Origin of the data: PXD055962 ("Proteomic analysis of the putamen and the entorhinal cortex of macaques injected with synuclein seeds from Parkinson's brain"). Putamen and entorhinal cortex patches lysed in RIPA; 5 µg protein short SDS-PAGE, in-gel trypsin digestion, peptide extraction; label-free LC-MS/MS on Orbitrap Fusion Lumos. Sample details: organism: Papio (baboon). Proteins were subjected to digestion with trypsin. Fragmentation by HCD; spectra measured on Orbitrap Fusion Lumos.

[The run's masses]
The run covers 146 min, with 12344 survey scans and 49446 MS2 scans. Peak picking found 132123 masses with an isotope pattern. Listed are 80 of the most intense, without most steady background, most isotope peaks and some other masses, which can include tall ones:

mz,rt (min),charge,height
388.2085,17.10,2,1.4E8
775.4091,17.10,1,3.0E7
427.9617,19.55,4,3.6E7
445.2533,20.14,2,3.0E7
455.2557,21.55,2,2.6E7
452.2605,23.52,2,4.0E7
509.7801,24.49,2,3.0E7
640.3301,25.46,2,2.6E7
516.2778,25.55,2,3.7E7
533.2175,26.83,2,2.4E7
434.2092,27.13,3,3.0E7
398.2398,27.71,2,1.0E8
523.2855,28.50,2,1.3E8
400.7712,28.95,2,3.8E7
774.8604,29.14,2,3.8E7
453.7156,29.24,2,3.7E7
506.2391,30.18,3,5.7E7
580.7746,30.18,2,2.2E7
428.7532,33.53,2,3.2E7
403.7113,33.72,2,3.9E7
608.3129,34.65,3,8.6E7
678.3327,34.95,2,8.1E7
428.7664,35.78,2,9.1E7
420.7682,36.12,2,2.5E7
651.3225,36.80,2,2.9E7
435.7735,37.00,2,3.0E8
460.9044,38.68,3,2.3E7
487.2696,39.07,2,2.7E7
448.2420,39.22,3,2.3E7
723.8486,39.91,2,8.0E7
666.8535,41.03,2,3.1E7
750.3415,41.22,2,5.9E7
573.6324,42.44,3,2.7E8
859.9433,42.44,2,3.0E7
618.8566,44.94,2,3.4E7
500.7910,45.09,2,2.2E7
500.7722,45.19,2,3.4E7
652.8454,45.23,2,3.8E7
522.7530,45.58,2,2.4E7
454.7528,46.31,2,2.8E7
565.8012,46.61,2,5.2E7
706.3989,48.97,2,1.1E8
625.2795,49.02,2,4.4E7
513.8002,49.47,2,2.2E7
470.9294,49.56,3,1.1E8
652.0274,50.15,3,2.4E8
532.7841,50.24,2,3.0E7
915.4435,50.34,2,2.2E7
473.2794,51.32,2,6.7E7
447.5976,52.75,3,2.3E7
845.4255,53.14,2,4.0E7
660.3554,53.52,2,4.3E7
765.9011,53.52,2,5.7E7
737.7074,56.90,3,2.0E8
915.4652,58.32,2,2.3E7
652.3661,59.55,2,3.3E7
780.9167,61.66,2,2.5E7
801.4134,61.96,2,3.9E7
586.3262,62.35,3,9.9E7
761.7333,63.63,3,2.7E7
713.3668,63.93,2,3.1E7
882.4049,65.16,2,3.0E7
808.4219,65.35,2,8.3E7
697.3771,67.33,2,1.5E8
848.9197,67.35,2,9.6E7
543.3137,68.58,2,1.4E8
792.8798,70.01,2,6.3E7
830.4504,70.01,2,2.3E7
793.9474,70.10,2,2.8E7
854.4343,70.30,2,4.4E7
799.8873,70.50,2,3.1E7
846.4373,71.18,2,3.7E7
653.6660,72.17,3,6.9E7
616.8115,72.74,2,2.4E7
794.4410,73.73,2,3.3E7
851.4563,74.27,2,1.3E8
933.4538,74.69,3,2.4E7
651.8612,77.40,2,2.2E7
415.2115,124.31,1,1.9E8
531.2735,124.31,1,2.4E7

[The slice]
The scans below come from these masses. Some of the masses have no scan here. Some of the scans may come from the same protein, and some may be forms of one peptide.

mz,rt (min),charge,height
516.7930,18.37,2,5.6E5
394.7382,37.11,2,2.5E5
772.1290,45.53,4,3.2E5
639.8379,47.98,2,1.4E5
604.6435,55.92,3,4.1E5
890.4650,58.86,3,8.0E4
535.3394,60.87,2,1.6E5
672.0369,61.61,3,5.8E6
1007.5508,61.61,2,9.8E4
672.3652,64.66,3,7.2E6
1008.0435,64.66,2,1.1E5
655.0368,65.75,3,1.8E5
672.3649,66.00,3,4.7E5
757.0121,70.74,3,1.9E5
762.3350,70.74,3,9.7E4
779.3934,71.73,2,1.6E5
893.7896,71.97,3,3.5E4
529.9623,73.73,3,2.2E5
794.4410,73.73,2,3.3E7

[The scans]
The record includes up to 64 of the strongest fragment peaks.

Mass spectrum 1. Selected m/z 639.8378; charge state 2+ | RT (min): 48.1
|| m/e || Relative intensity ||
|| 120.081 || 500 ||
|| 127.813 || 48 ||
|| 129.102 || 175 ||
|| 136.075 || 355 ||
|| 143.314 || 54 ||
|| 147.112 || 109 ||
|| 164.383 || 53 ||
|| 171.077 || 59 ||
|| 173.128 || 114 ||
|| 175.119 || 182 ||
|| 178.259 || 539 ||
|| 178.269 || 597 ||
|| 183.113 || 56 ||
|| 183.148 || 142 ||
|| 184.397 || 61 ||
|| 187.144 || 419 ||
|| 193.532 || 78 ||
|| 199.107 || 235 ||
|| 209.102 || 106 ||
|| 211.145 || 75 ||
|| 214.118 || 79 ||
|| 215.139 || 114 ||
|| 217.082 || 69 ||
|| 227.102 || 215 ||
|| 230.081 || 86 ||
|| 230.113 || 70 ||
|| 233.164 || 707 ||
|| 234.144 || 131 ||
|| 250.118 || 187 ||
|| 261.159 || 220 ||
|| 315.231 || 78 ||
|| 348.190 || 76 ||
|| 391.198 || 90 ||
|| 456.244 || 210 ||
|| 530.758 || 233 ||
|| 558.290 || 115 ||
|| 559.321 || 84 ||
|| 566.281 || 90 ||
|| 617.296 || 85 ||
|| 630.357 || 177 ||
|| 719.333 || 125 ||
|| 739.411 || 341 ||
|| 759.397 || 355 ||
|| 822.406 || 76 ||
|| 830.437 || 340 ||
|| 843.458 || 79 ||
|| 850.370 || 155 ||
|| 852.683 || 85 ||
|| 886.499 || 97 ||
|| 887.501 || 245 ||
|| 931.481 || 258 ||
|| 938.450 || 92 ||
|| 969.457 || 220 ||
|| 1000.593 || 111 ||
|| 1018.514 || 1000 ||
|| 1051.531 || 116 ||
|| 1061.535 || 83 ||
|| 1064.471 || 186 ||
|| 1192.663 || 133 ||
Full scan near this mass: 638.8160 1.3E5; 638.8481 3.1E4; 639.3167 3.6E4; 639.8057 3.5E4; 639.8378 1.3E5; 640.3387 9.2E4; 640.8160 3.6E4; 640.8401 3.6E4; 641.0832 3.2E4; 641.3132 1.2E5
Identified fragments:
ion	m/z
y_10	1018.514
a_2	233.164
imm(F)	120.081
y_7	759.397
y_8	830.437
y_9	931.481
b_2	261.159
y_1	175.119
y_6	630.357
y_5	559.321
int AAA	214.118
b_3	348.190
Hits:
- FLSTAEAAALER, 0.99

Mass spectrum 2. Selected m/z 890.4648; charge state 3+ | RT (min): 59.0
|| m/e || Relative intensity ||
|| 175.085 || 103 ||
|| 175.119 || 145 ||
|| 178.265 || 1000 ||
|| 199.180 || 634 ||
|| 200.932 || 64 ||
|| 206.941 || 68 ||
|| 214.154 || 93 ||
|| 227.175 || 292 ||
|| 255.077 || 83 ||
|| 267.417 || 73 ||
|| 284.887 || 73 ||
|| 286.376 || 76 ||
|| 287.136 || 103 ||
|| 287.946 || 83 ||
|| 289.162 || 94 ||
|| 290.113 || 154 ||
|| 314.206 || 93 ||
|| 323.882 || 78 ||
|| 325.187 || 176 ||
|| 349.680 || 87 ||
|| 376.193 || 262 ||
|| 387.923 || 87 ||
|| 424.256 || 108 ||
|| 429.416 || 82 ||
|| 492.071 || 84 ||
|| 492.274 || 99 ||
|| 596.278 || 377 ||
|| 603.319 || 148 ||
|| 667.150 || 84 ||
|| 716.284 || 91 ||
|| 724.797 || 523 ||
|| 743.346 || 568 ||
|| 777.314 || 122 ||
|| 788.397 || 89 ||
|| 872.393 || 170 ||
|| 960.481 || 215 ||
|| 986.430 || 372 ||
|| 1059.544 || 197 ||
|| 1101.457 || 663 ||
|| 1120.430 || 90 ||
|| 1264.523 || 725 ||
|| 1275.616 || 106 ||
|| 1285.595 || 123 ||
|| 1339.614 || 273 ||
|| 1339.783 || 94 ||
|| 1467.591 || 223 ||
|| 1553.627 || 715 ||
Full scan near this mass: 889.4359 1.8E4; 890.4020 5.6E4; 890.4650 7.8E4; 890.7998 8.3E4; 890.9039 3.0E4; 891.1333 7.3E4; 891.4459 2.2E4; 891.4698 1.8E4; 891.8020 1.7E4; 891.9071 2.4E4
Identified fragments:
ion	m/z
y_9	960.481
y_10	1059.544
y_5	603.319
b_12	1285.595
b_3	287.136
y_7	788.397
Hits:
- TANLNEEVNKGDILVVATGQPEMVK, 0.90

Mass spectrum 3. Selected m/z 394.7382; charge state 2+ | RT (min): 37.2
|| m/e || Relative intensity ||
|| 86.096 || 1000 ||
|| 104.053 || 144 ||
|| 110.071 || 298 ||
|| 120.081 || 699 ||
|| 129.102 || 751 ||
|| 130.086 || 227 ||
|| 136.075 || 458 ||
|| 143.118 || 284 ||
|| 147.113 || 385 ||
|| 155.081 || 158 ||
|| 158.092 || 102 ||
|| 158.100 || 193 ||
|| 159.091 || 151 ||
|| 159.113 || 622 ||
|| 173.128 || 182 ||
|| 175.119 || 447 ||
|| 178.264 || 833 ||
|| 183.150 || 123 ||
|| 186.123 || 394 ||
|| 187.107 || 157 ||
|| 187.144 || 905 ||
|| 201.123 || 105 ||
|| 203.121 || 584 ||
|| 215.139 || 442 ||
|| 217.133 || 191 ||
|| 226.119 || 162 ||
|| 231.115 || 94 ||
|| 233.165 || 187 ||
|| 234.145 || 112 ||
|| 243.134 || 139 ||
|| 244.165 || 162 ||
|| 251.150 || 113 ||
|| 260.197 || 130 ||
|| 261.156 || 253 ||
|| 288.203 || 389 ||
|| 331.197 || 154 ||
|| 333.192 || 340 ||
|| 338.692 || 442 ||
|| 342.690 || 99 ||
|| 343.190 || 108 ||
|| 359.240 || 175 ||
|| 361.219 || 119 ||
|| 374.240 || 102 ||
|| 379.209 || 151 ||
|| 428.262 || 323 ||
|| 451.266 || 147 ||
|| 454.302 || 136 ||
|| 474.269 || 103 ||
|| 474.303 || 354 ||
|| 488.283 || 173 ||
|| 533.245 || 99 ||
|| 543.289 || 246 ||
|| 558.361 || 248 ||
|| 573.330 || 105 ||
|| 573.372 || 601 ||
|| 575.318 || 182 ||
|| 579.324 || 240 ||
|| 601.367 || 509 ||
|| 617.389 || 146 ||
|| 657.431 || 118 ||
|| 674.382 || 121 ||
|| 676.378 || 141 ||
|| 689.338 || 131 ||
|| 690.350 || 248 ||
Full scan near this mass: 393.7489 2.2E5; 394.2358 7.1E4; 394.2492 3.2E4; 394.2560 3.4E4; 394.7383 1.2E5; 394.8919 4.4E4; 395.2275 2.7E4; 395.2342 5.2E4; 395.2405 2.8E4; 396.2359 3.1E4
Identified fragments:
ion	m/z
imm(L/I)	86.096
y_1-H2O	129.102
a_2	203.121
y_1	147.113
y_2	261.156
y_5	558.361
y_1-NH3	130.086
y_4 2+	244.165
imm(M)	104.053
y_6	657.431
y_3	374.240
b_2	231.115
Hits:
- MVALLNK, 0.90

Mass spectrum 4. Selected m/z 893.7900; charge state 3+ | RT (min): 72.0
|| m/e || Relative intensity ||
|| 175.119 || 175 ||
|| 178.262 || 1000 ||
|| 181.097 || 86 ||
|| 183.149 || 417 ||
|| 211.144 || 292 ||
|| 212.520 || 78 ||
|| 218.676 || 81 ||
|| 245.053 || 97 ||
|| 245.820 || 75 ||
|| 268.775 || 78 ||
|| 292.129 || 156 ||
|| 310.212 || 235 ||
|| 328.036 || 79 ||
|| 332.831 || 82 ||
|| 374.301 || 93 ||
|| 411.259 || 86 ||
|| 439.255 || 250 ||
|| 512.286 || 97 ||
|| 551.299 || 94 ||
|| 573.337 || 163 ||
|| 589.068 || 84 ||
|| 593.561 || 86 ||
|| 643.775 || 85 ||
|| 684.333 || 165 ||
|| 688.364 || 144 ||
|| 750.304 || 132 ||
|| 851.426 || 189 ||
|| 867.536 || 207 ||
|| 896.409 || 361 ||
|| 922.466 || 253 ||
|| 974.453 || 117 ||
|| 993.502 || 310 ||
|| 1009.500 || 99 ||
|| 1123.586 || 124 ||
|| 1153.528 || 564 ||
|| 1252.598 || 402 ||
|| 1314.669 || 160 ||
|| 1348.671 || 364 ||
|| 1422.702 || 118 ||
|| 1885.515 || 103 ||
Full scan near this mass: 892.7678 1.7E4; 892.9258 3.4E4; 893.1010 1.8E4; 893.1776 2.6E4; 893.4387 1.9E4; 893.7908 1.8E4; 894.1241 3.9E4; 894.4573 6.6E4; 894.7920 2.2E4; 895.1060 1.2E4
Identified fragments:
ion	m/z
y_10	1153.528
y_11	1252.598
y_12-NH3	1348.671
y_9	993.502
y_8	922.466
y_7	851.426
y_1	175.119
y_5	573.337
b_13	1314.669
b_2	292.129
y_6	688.364
y_13	1422.702
Hits:
- YQNLKPIGSGAQGIVC(cam)AAYDAVLDR, 0.90

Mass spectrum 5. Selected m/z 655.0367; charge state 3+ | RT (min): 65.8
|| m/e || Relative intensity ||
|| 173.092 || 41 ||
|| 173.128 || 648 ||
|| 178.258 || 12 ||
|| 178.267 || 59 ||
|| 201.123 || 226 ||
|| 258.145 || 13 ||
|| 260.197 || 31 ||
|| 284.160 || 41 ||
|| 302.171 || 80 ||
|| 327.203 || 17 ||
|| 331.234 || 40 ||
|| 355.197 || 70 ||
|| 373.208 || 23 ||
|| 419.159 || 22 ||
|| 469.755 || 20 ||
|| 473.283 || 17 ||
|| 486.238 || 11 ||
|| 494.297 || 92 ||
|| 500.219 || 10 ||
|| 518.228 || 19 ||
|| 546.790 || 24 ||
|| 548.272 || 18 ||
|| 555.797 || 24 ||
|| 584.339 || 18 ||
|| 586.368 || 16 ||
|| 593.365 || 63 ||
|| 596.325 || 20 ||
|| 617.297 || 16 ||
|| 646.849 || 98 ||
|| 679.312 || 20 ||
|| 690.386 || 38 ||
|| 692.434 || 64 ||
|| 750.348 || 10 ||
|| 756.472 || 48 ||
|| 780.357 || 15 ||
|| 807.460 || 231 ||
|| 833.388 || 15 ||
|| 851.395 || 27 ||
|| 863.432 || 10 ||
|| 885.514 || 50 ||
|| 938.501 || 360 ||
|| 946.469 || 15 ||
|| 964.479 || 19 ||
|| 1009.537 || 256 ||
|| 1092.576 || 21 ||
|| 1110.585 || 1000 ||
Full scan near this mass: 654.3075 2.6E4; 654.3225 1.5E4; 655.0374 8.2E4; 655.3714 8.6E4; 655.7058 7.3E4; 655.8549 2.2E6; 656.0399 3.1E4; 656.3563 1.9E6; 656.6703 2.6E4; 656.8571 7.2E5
Identified fragments:
ion	m/z
y_8	885.514
y_7	756.472
b_5-NH3 2+	284.160
y_13 2+	690.386
b_5	584.339
y_4	473.283
y_5	586.368
Hits:
- VLKDQPPNSVEGLLNALR, 0.90
Apparently also in the isolation window: TVTAMDVVYALK [z=2] - b_2 201.123, y_2 260.197, b_3 302.171, y_3 331.234, b_4 373.208, y_4 494.297, y_5 593.365, y_6 692.434, y_7 807.460, y_8 938.501, y_9 1009.537, y_10 1110.585

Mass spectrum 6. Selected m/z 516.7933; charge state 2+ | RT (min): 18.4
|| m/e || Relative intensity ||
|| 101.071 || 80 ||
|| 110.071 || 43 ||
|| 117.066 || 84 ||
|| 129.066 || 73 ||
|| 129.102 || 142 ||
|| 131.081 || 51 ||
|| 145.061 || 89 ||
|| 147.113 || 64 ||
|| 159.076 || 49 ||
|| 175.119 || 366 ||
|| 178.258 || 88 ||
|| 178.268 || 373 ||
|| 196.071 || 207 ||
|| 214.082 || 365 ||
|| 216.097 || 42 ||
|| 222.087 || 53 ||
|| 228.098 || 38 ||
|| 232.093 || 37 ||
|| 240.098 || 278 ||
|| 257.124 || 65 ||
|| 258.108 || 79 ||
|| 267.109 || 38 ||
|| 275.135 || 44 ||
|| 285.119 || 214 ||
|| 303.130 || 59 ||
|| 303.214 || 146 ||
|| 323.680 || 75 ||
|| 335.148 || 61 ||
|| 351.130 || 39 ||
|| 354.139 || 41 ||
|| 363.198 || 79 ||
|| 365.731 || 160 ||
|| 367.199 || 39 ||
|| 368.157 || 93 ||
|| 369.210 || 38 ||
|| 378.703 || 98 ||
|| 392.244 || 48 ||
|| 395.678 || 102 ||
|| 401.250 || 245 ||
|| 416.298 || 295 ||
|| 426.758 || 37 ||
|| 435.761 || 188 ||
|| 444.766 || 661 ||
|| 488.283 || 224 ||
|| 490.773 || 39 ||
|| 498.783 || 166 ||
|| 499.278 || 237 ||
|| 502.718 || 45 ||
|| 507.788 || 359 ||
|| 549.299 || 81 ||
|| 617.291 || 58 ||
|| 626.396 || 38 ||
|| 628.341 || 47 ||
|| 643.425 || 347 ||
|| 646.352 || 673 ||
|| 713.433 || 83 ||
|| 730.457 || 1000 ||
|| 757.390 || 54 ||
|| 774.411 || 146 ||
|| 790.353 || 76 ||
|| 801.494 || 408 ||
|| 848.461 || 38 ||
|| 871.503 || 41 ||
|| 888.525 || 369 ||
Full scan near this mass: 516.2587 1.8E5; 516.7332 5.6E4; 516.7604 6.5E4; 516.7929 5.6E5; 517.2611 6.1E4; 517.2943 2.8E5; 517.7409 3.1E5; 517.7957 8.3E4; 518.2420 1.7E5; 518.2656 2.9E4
Identified fragments:
ion	m/z
y_6	730.457
y_8 2+	444.766
y_7	801.494
y_8	888.525
y_1	175.119
b_3-H2O	214.082
p-H2O 2+	507.788
y_5	643.425
y_3	416.298
y_7 2+	401.250
y_9 2+	488.283
b_4-H2O	285.119
y_8-H2O 2+	435.761
y_6 2+	365.731
y_2	303.214
b_2	145.061
a_2	117.066
y_6-NH3	713.433
imm(Q)	101.071
b_4	303.130
b_7	617.291
int SA-CO	131.081
int SA	159.076
y_7-H2O 2+	392.244
a_4	275.135
int SQ	216.097
y_8-NH3	871.503
y_5-NH3	626.396
b_3	232.093
Hits:
- GSSASQVLKR, 0.99

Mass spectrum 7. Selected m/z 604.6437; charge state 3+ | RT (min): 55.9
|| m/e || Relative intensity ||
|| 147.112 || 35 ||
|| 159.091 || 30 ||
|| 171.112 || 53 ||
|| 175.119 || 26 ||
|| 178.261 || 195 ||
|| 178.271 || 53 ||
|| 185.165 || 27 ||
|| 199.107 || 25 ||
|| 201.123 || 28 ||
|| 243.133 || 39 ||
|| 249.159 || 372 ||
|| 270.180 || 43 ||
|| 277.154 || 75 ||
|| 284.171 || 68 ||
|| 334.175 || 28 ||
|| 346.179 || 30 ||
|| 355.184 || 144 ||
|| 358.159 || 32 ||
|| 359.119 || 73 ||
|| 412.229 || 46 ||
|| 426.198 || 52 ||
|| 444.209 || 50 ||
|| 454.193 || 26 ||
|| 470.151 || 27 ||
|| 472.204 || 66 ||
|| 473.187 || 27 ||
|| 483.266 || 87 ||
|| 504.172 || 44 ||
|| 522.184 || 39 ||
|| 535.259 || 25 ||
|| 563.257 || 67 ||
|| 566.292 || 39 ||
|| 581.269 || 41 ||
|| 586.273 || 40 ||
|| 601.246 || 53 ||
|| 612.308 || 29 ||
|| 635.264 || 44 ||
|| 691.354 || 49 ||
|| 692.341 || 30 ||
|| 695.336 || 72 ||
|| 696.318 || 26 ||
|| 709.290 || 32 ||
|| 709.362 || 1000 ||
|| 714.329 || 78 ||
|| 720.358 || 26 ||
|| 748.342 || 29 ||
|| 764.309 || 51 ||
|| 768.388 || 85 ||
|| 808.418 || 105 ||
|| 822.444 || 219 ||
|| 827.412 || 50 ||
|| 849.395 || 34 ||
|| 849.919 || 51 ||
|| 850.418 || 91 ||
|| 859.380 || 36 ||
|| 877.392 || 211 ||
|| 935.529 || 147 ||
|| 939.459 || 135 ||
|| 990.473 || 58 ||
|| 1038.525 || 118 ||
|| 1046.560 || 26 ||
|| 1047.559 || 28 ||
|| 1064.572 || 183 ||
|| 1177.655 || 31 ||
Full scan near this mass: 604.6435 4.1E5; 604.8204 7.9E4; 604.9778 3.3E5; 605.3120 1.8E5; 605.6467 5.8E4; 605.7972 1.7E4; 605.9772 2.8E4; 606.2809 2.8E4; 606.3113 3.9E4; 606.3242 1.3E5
Identified fragments:
ion	m/z
y_6	709.362
a_2	249.159
y_7	822.444
b_8	877.392
y_9	1064.572
y_8	935.529
y_6 2+	355.184
y_15 2+ 13C	850.418
y_4	483.266
y_14 2+	768.388
b_2	277.154
int GADD	359.119
y_2	284.171
int PEAQH	563.257
b_9	990.473
int PEAQ	426.198
y_15 2+	849.919
y_6-H2O	691.354
y_3	412.229
b_6	635.264
int IE	243.133
b_8-H2O	859.380
y_1	147.112
a_8	849.395
int DIE	358.159
y_10	1177.655
y_6-H2O 2+	346.179
y_6-NH3	692.341
y_5	612.308
b_7	748.342
y_9-H2O 13C	1047.559
b_3	334.175
int DDIE	473.187
a_7	720.358
y_9-H2O	1046.560
Hits:
- IYGADDIELLPEAQHK, 0.99

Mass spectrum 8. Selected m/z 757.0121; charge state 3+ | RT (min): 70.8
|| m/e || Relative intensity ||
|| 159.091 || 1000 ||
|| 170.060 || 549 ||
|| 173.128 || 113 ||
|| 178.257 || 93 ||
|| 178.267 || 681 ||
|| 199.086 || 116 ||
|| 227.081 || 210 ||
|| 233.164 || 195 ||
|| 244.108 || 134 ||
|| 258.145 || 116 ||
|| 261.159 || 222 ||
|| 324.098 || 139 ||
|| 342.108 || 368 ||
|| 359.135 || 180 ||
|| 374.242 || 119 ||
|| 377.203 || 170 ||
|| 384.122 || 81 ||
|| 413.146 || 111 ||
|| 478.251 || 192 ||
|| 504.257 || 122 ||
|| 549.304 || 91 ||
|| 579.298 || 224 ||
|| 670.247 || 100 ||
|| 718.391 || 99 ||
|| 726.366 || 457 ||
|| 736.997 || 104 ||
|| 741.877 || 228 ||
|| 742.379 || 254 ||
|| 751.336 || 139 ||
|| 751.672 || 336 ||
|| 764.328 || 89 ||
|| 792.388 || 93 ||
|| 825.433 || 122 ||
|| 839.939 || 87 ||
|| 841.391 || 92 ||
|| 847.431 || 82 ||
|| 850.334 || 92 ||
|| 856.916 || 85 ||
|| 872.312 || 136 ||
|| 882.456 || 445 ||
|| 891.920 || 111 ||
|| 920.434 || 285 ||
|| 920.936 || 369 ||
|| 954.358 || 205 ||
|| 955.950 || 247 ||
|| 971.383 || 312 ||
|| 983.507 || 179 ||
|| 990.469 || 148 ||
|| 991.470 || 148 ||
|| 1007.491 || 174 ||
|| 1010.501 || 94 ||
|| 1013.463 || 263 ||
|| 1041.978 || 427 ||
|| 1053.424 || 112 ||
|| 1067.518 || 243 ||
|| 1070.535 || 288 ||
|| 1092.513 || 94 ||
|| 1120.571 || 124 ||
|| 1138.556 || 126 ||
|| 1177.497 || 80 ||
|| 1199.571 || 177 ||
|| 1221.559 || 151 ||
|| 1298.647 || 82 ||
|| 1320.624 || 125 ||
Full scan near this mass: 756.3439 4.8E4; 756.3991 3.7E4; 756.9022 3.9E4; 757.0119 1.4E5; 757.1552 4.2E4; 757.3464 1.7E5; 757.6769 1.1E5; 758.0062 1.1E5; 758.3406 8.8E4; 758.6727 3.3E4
Identified fragments:
ion	m/z
imm(W)	159.091
y_6	726.366
y_8	882.456
y_20 2+	1041.978
y_17 2+ 13C	920.936
p-NH3 3+ 13C	751.672
b_9	971.383
y_10	1070.535
y_17 2+	920.434
y_19 2+	1013.463
y_18 2+	955.950
y_5	579.298
y_4	478.251
b_3	359.135
y_9	983.507
y_11	1199.571
y_3	377.203
p-NH3 3+	751.336
b_8	872.312
b_2	244.108
y_7	825.433
y_2-H2O	258.145
y_16 2+	891.920
y_12	1298.647
Hits:
- WGDAGAEYVVESTGVFTTTEK with a sodium ion in place of a proton (+21.982 Da) (unlocalised), 0.90

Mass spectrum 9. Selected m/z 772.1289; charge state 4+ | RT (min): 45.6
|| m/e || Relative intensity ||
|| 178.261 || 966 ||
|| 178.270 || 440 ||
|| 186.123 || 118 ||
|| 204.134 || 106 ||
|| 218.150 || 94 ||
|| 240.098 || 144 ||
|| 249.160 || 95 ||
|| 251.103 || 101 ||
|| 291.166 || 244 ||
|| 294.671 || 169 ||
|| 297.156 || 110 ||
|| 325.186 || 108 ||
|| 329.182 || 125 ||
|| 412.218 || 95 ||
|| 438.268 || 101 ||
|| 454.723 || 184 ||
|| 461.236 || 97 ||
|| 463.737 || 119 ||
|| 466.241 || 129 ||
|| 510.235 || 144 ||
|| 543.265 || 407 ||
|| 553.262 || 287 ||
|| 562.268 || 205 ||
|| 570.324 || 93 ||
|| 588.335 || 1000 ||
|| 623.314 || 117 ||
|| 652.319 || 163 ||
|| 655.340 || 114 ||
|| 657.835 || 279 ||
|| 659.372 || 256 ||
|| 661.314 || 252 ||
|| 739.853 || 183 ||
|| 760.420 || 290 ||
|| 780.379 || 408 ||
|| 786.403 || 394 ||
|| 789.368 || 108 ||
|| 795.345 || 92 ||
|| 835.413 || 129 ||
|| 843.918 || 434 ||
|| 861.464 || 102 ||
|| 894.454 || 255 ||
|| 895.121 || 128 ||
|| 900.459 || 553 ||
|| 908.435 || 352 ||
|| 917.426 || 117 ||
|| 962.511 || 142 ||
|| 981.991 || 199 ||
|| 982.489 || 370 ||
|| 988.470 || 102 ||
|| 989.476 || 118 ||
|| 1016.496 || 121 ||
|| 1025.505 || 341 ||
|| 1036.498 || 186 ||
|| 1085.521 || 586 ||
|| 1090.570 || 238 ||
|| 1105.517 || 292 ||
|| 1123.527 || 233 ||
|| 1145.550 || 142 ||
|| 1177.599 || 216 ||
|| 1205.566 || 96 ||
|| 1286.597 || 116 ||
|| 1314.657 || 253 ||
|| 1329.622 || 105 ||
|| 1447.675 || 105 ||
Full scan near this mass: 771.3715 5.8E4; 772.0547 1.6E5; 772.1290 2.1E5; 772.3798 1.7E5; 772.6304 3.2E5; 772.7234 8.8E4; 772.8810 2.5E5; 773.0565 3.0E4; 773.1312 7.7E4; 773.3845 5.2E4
Identified fragments:
ion	m/z
y_6	588.335
y_19 2+	900.459
y_18 2+	843.918
b_7	780.379
y_17 2+	786.403
y_20 2+ 13C	982.489
b_8	908.435
y_21 2+	1025.505
b_10-H2O	1105.517
y_8	760.420
b_10-H2O 2+	553.262
y_14 2+	657.835
y_7	659.372
y_14	1314.657
y_3	291.166
y_12	1090.570
b_10	1123.527
y_13	1177.599
b_10 2+	562.268
y_20 2+	981.991
b_9	1036.498
b_8 2+	454.723
y_6 2+	294.671
b_6	652.319
b_9-NH3 2+	510.235
y_10	962.511
b_5	466.241
b_4	329.182
y_21-H2O 2+	1016.496
y_2-H2O	186.123
b_11	1286.597
y_2	204.134
y_9	861.464
int SY	251.103
b_23-NH3 2+	1205.566
y_6-H2O	570.324
Hits:
- AAVSHWQQQSYLDSGIHSGATTTAPSLSGK, 0.99

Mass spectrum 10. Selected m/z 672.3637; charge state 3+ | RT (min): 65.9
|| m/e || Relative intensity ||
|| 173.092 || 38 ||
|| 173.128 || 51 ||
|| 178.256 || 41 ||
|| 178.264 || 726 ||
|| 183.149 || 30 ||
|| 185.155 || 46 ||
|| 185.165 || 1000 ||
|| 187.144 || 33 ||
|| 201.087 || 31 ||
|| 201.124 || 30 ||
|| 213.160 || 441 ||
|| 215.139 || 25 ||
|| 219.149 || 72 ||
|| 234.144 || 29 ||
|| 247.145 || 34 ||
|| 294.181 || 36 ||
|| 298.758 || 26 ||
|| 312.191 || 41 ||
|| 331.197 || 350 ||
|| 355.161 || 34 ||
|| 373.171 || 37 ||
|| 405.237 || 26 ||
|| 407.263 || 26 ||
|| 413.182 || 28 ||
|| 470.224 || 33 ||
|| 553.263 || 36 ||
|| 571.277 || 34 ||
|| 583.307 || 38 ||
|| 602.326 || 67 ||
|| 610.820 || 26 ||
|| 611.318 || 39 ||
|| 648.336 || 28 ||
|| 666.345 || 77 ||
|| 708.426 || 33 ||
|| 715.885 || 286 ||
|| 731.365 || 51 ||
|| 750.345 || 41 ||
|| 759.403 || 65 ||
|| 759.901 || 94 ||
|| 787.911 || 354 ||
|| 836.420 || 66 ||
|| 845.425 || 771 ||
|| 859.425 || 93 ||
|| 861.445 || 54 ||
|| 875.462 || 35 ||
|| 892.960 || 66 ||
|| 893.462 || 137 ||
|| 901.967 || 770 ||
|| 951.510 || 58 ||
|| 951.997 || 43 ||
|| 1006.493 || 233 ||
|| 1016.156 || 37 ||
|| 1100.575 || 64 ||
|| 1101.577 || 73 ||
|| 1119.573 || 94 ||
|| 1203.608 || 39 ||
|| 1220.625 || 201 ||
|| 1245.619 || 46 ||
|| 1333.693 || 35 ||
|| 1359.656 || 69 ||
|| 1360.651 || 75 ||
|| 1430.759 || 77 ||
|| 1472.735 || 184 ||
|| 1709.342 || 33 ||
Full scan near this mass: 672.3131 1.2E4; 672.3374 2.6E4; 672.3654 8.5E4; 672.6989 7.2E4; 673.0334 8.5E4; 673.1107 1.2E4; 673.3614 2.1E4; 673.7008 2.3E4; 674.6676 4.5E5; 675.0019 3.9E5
Identified fragments:
ion	m/z
a_2	185.165
y_15 2+	845.425
y_16 2+	901.967
b_2	213.160
y_14 2+	787.911
y_3	331.197
y_12 2+	715.885
y_8	1006.493
y_10	1220.625
y_16-NH3 2+	893.462
y_9	1119.573
y_13 2+ 13C	759.901
y_7	859.425
y_12	1430.759
y_9-H2O	1101.577
y_5	602.326
y_15-H2O 2+	836.420
y_16-H2O 2+	892.960
y_13 2+	759.403
y_6	731.365
int PIT	312.191
y_10 2+ 13C	611.318
y_10-NH3	1203.608
int IN(deam)GS	373.171
int PIT-H2O	294.181
int IT-CO	187.144
y_2	234.144
y_10 2+	610.820
int IT	215.139
Hits:
- LVIN(deam)GSPITIFQERDPSK, 0.99

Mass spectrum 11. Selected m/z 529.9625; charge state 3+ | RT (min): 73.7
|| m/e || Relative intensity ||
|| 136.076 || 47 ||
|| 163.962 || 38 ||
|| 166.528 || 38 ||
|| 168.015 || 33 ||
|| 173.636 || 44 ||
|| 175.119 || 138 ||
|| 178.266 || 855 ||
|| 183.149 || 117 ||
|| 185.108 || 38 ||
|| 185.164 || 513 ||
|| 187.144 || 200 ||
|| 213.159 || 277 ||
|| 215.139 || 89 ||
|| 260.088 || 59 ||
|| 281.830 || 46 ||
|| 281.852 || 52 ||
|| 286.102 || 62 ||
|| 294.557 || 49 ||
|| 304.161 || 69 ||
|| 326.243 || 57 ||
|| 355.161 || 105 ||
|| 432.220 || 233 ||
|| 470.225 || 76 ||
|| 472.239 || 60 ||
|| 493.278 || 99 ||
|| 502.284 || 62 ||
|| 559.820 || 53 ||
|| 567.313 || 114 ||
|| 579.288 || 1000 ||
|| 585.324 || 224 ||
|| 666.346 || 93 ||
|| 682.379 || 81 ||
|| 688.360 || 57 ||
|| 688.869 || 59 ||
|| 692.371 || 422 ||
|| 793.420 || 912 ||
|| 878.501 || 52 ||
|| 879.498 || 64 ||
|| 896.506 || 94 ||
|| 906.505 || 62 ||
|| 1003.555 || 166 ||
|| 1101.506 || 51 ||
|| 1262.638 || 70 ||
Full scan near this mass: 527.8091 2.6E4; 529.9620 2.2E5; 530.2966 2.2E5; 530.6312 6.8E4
Relative to scan 10, this peptide measures about 427.20 Da lighter. Shared peaks include that scan's b_2. Moved by the same mass: that scan's y_5 to 175.119 (y_1 here), y_6 to 304.161 (y_2 here), y_7 to 432.220 (y_3 here), y_8 to 579.288 (y_4 here), y_9 to 692.371 (y_5 here).
Identified fragments:
ion	m/z
y_4	579.288
y_6	793.420
a_2	185.164
y_5	692.371
b_2	213.159
y_3	432.220
b_6	585.324
int IT-CO	187.144
y_8	1003.555
y_1	175.119
b_6-H2O	567.313
y_8-H2O 2+	493.278
b_9	896.506
int IT	215.139
b_7	682.379
y_11	1262.638
y_2	304.161
y_8 2+	502.284
y_7	906.505
int N(deam)GS	260.088
b_3	326.243
y_12 2+	688.360
b_9-H2O	878.501
Hits:
- LVIN(deam)GSPITIFQER, 0.95

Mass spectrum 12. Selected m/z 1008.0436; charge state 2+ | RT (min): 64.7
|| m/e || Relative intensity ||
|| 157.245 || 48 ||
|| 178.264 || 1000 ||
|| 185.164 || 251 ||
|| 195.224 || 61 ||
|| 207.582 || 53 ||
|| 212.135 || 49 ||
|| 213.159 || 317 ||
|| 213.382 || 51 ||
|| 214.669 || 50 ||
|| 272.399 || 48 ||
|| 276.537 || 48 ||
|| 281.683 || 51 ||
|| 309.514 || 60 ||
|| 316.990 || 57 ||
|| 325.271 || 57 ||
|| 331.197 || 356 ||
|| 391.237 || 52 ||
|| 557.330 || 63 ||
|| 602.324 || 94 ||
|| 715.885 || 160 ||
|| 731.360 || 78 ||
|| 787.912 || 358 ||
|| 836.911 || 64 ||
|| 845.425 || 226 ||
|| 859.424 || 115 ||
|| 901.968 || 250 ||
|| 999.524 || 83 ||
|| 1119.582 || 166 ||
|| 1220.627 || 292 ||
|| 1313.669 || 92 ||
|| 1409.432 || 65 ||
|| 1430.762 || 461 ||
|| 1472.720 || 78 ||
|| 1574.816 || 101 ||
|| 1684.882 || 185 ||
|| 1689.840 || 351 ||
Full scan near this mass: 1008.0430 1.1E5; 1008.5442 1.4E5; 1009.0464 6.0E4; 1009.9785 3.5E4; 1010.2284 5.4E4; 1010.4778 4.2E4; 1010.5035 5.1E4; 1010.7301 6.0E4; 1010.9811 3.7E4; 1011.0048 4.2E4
The same neutral mass as scan 10, in a different charge state. Shared peaks include that scan's y_7, y_9, y_10, y_12, y_12 2+, y_14 2+, y_15 2+ and y_16 2+.
Identified fragments:
ion	m/z
y_12	1430.762
y_14 2+	787.912
y_3	331.197
y_15	1689.840
b_2	213.159
y_10	1220.627
a_2	185.164
y_16 2+	901.968
y_15 2+	845.425
b_15	1684.882
y_9	1119.582
y_12 2+	715.885
y_7	859.424
y_14	1574.816
y_5	602.324
p-NH3 2+	999.524
y_15-NH3 2+	836.911
Hits:
- LVIN(deam)GSPITIFQERDPSK, 0.99

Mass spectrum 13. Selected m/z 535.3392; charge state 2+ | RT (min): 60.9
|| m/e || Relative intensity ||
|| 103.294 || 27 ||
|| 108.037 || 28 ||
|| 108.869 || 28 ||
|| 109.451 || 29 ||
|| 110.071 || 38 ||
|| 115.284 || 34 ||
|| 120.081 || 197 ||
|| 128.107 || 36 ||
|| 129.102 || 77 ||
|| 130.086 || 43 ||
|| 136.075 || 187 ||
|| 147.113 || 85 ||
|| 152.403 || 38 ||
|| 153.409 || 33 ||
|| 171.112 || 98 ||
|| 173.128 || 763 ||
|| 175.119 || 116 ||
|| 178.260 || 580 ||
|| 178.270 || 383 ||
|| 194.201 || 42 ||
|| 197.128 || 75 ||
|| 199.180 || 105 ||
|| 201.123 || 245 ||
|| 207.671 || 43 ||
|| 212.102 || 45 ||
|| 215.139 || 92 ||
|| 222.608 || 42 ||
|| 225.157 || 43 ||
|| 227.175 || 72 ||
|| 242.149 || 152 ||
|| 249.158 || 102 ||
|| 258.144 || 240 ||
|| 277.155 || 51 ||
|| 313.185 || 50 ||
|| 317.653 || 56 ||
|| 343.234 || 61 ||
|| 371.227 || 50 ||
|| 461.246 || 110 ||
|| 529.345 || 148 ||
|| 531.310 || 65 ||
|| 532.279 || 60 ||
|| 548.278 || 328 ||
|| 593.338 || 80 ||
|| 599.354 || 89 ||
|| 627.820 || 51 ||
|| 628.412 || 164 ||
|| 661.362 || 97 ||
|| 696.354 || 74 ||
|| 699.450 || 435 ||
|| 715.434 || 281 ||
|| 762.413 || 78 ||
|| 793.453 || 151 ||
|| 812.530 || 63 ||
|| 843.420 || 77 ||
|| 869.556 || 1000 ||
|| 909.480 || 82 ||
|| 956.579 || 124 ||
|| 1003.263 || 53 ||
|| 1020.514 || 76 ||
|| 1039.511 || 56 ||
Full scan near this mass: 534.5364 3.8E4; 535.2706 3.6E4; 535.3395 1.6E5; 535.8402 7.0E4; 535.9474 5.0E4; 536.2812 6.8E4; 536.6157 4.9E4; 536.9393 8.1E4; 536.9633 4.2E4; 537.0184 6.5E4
Identified fragments:
ion	m/z
y_8	869.556
a_2	173.128
y_6	699.450
b_2	201.123
b_3	258.144
y_5	628.412
int GLA	242.149
y_4	529.345
y_1	175.119
y_7	812.530
a_4	343.234
b_4	371.227
Hits:
- TVGLAVLQLR, 0.90

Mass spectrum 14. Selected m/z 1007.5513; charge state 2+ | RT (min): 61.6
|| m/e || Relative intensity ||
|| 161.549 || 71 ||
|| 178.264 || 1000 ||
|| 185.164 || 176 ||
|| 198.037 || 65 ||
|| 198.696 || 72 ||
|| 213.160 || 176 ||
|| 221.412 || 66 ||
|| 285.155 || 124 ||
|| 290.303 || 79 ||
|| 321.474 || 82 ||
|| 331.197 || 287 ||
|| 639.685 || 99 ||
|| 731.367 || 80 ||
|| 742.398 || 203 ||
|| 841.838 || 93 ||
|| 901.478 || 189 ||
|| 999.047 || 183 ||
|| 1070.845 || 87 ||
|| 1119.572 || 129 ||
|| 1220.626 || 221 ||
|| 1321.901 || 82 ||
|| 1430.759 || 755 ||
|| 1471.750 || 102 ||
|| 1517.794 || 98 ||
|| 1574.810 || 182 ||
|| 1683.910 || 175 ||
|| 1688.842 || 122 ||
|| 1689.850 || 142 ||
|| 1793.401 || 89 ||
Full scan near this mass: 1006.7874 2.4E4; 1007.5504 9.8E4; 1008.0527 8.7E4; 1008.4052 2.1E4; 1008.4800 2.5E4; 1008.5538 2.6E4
Relative to scan 10, the neutral mass is about 0.98 Da lighter. The peaks in common include scan 10's b_2, y_3, y_6, y_9, y_10 and y_12. Shifted by that mass, divided by the ion's charge: that scan's y_16 2+ to 901.478.
Identified fragments:
ion	m/z
y_12	1430.759
y_3	331.197
y_10	1220.626
y_16 2+	901.478
p-NH3 2+	999.047
y_14	1574.810
a_2	185.164
b_2	213.160
b_15	1683.910
y_15 13C	1689.850
y_9	1119.572
int ING	285.155
y_15	1688.842
y_13	1517.794
y_6	731.367
Hits:
- LVINGSPITIFQERDPSK, 0.99

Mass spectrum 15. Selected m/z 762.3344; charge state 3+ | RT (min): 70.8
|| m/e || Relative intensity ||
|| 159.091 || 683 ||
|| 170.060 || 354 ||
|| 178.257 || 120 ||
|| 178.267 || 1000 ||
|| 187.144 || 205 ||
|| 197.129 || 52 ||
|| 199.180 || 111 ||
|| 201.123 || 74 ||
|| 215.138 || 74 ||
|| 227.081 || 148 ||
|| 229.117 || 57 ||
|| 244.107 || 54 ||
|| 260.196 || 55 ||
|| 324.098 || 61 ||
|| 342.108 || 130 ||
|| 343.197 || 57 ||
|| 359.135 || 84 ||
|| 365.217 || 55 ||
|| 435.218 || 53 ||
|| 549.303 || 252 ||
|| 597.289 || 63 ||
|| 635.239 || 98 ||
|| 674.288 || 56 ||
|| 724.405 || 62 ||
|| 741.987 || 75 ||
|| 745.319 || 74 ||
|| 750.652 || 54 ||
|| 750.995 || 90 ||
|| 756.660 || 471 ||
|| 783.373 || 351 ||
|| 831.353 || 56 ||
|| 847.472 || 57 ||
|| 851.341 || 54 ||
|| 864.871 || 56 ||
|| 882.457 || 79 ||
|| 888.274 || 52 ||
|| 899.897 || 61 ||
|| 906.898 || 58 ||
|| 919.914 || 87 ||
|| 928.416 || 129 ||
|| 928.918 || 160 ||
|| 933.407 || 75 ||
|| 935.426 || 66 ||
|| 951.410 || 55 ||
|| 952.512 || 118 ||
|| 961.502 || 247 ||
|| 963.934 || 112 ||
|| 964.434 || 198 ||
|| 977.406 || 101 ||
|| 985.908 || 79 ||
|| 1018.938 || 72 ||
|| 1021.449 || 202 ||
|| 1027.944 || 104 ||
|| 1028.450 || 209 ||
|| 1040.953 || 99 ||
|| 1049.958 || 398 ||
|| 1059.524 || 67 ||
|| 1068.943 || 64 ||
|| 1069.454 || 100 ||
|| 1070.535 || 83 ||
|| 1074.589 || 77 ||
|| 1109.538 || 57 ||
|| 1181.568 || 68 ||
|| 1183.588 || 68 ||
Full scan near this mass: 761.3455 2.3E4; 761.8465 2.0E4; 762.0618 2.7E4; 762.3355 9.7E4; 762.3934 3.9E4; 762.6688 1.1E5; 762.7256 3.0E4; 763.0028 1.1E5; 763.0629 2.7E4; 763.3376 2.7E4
Identified fragments:
ion	m/z
imm(W)	159.091
p-NH3 3+	756.660
y_20 2+	1049.958
y_19 2+	1021.449
y_18 2+ 13C	964.434
y_17 2+ 13C	928.918
y_17 2+	928.416
y_18 2+	963.934
y_20-H2O 2+	1040.953
b_3	359.135
y_10	1070.535
y_8	882.457
y_11-H2O	1181.568
y_16 2+	899.897
b_2	244.107
b_8	888.274
Hits:
- WGDAGAEYVVESTGVFTTTEK and a calcium ion in place of two protons (+37.947 Da), position not fixed by the fragments, 0.40

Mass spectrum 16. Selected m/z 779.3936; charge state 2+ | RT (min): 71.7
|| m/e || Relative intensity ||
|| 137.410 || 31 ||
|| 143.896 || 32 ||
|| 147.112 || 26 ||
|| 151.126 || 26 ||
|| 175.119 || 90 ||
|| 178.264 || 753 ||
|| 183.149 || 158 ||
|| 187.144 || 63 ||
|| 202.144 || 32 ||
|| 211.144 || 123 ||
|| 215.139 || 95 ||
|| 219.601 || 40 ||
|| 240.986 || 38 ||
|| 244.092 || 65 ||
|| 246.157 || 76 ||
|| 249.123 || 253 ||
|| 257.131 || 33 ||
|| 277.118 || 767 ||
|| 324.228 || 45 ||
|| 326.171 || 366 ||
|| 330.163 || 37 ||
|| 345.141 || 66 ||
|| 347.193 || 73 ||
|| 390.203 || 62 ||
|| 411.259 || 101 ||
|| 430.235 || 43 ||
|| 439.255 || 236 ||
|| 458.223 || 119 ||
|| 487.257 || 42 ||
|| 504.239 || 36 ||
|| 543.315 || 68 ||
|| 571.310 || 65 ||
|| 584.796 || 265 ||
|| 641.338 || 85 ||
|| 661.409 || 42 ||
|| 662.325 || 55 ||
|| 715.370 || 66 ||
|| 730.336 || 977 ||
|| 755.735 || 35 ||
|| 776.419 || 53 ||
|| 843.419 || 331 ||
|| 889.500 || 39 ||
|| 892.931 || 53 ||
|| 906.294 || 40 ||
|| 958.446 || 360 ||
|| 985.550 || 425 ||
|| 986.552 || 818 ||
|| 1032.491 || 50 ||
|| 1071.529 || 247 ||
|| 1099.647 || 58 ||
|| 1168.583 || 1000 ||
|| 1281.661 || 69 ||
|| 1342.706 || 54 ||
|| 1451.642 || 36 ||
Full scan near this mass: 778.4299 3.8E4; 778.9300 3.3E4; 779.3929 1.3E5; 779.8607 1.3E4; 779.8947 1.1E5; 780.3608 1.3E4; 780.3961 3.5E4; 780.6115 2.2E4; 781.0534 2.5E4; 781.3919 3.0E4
Identified fragments:
ion	m/z
y_10	1168.583
y_6	730.336
b_2	277.118
int PLD	326.171
y_8	958.446
y_7	843.419
y_10 2+	584.796
a_2	249.123
y_9	1071.529
int LPLD	439.255
int LP-CO	183.149
int LP	211.144
y_1	175.119
y_11 2+	641.338
y_2	246.157
y_11	1281.661
b_6	715.370
b_3	390.203
int LPL	324.228
b_4	487.257
y_4	504.239
Hits:
- FELPLDIPEEEAR, 0.99
Apparently also in the isolation window: LTDQLPLIIVC(cam)DR [z=2] - b_2 215.139, b_4 458.223, b_5 571.310, y_5 662.325, y_8 985.550

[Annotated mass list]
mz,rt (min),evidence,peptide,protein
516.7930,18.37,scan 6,GSSASQVLKR,Solute carrier family 25 member 3 (A0A8I5NFY3)
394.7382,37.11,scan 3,MVALLNK,CTNNB1
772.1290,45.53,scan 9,AAVSHWQQQSYLDSGIHSGATTTAPSLSGK,CTNNB1
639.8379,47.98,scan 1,FLSTAEAAALER,YJEFN3
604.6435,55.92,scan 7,IYGADDIELLPEAQHK,"C-1-tetrahydrofolate synthase, cytoplasmic (A0A8I5NUH9)"
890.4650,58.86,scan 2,TANLNEEVNKGDILVVATGQPEMVK,"C-1-tetrahydrofolate synthase, cytoplasmic (A0A8I5NUH9)"
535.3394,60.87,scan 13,TVGLAVLQLR,UNC13A
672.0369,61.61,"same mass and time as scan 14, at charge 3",LVINGSPITIFQERDPSK,Glyceraldehyde-3-phosphate dehydrogenase (A0A096NGN6)
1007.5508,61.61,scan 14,LVINGSPITIFQERDPSK,Glyceraldehyde-3-phosphate dehydrogenase (A0A096NGN6)
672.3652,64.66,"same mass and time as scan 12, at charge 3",LVIN(deam)GSPITIFQERDPSK,Glyceraldehyde-3-phosphate dehydrogenase (A0A096NGN6)
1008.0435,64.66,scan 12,LVIN(deam)GSPITIFQERDPSK,Glyceraldehyde-3-phosphate dehydrogenase (A0A096NGN6)
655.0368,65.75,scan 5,VLKDQPPNSVEGLLNALR,CYRIB
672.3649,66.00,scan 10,LVIN(deam)GSPITIFQERDPSK,Glyceraldehyde-3-phosphate dehydrogenase (A0A096NGN6)
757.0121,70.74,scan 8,WGDAGAEYVVESTGVFTTTEK + a sodium ion in place of a proton (+21.982 Da) (site open),Glyceraldehyde-3-phosphate dehydrogenase (A0A096NGN6)
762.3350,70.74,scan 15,"WGDAGAEYVVESTGVFTTTEK and a calcium ion in place of two protons (+37.947 Da), position not fixed by the fragments (only a guess)","Glyceraldehyde-3-phosphate dehydrogenase (A0A096NGN6), if the peptide is right"
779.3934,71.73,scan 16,FELPLDIPEEEAR,UNC13A
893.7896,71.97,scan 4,YQNLKPIGSGAQGIVC(cam)AAYDAVLDR,MAPK10
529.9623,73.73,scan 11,LVIN(deam)GSPITIFQER,Glyceraldehyde-3-phosphate dehydrogenase (A0A096NGN6)
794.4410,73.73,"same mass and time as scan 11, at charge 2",LVIN(deam)GSPITIFQER,Glyceraldehyde-3-phosphate dehydrogenase (A0A096NGN6)

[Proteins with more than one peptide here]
- Scans 2 and 7: 2 peptides of C-1-tetrahydrofolate synthase, cytoplasmic (A0A8I5NUH9, Papio anubis). These scans cover residues 201-225 and 830-845 of its 947 residues.
- Scans 3 and 9: 2 peptides of Catenin beta 1 (CTNNB1, A0A096MY68, Papio anubis). These scans cover residues 20-49 and 284-290 of its 783 residues.
- Scans 8, 10, 11, 12 and 14: 3 peptides of Glyceraldehyde-3-phosphate dehydrogenase (A0A096NGN6, Papio anubis). These scans cover residues 67-84 and 87-107 of its 335 residues. Scan 15 may belong here too.
- Scans 13 and 16: 2 peptides of Unc-13 homolog A (UNC13A, A0A2I3MSK2, Papio anubis). These scans cover residues 127-139 and 1650-1659 of its 1721 residues.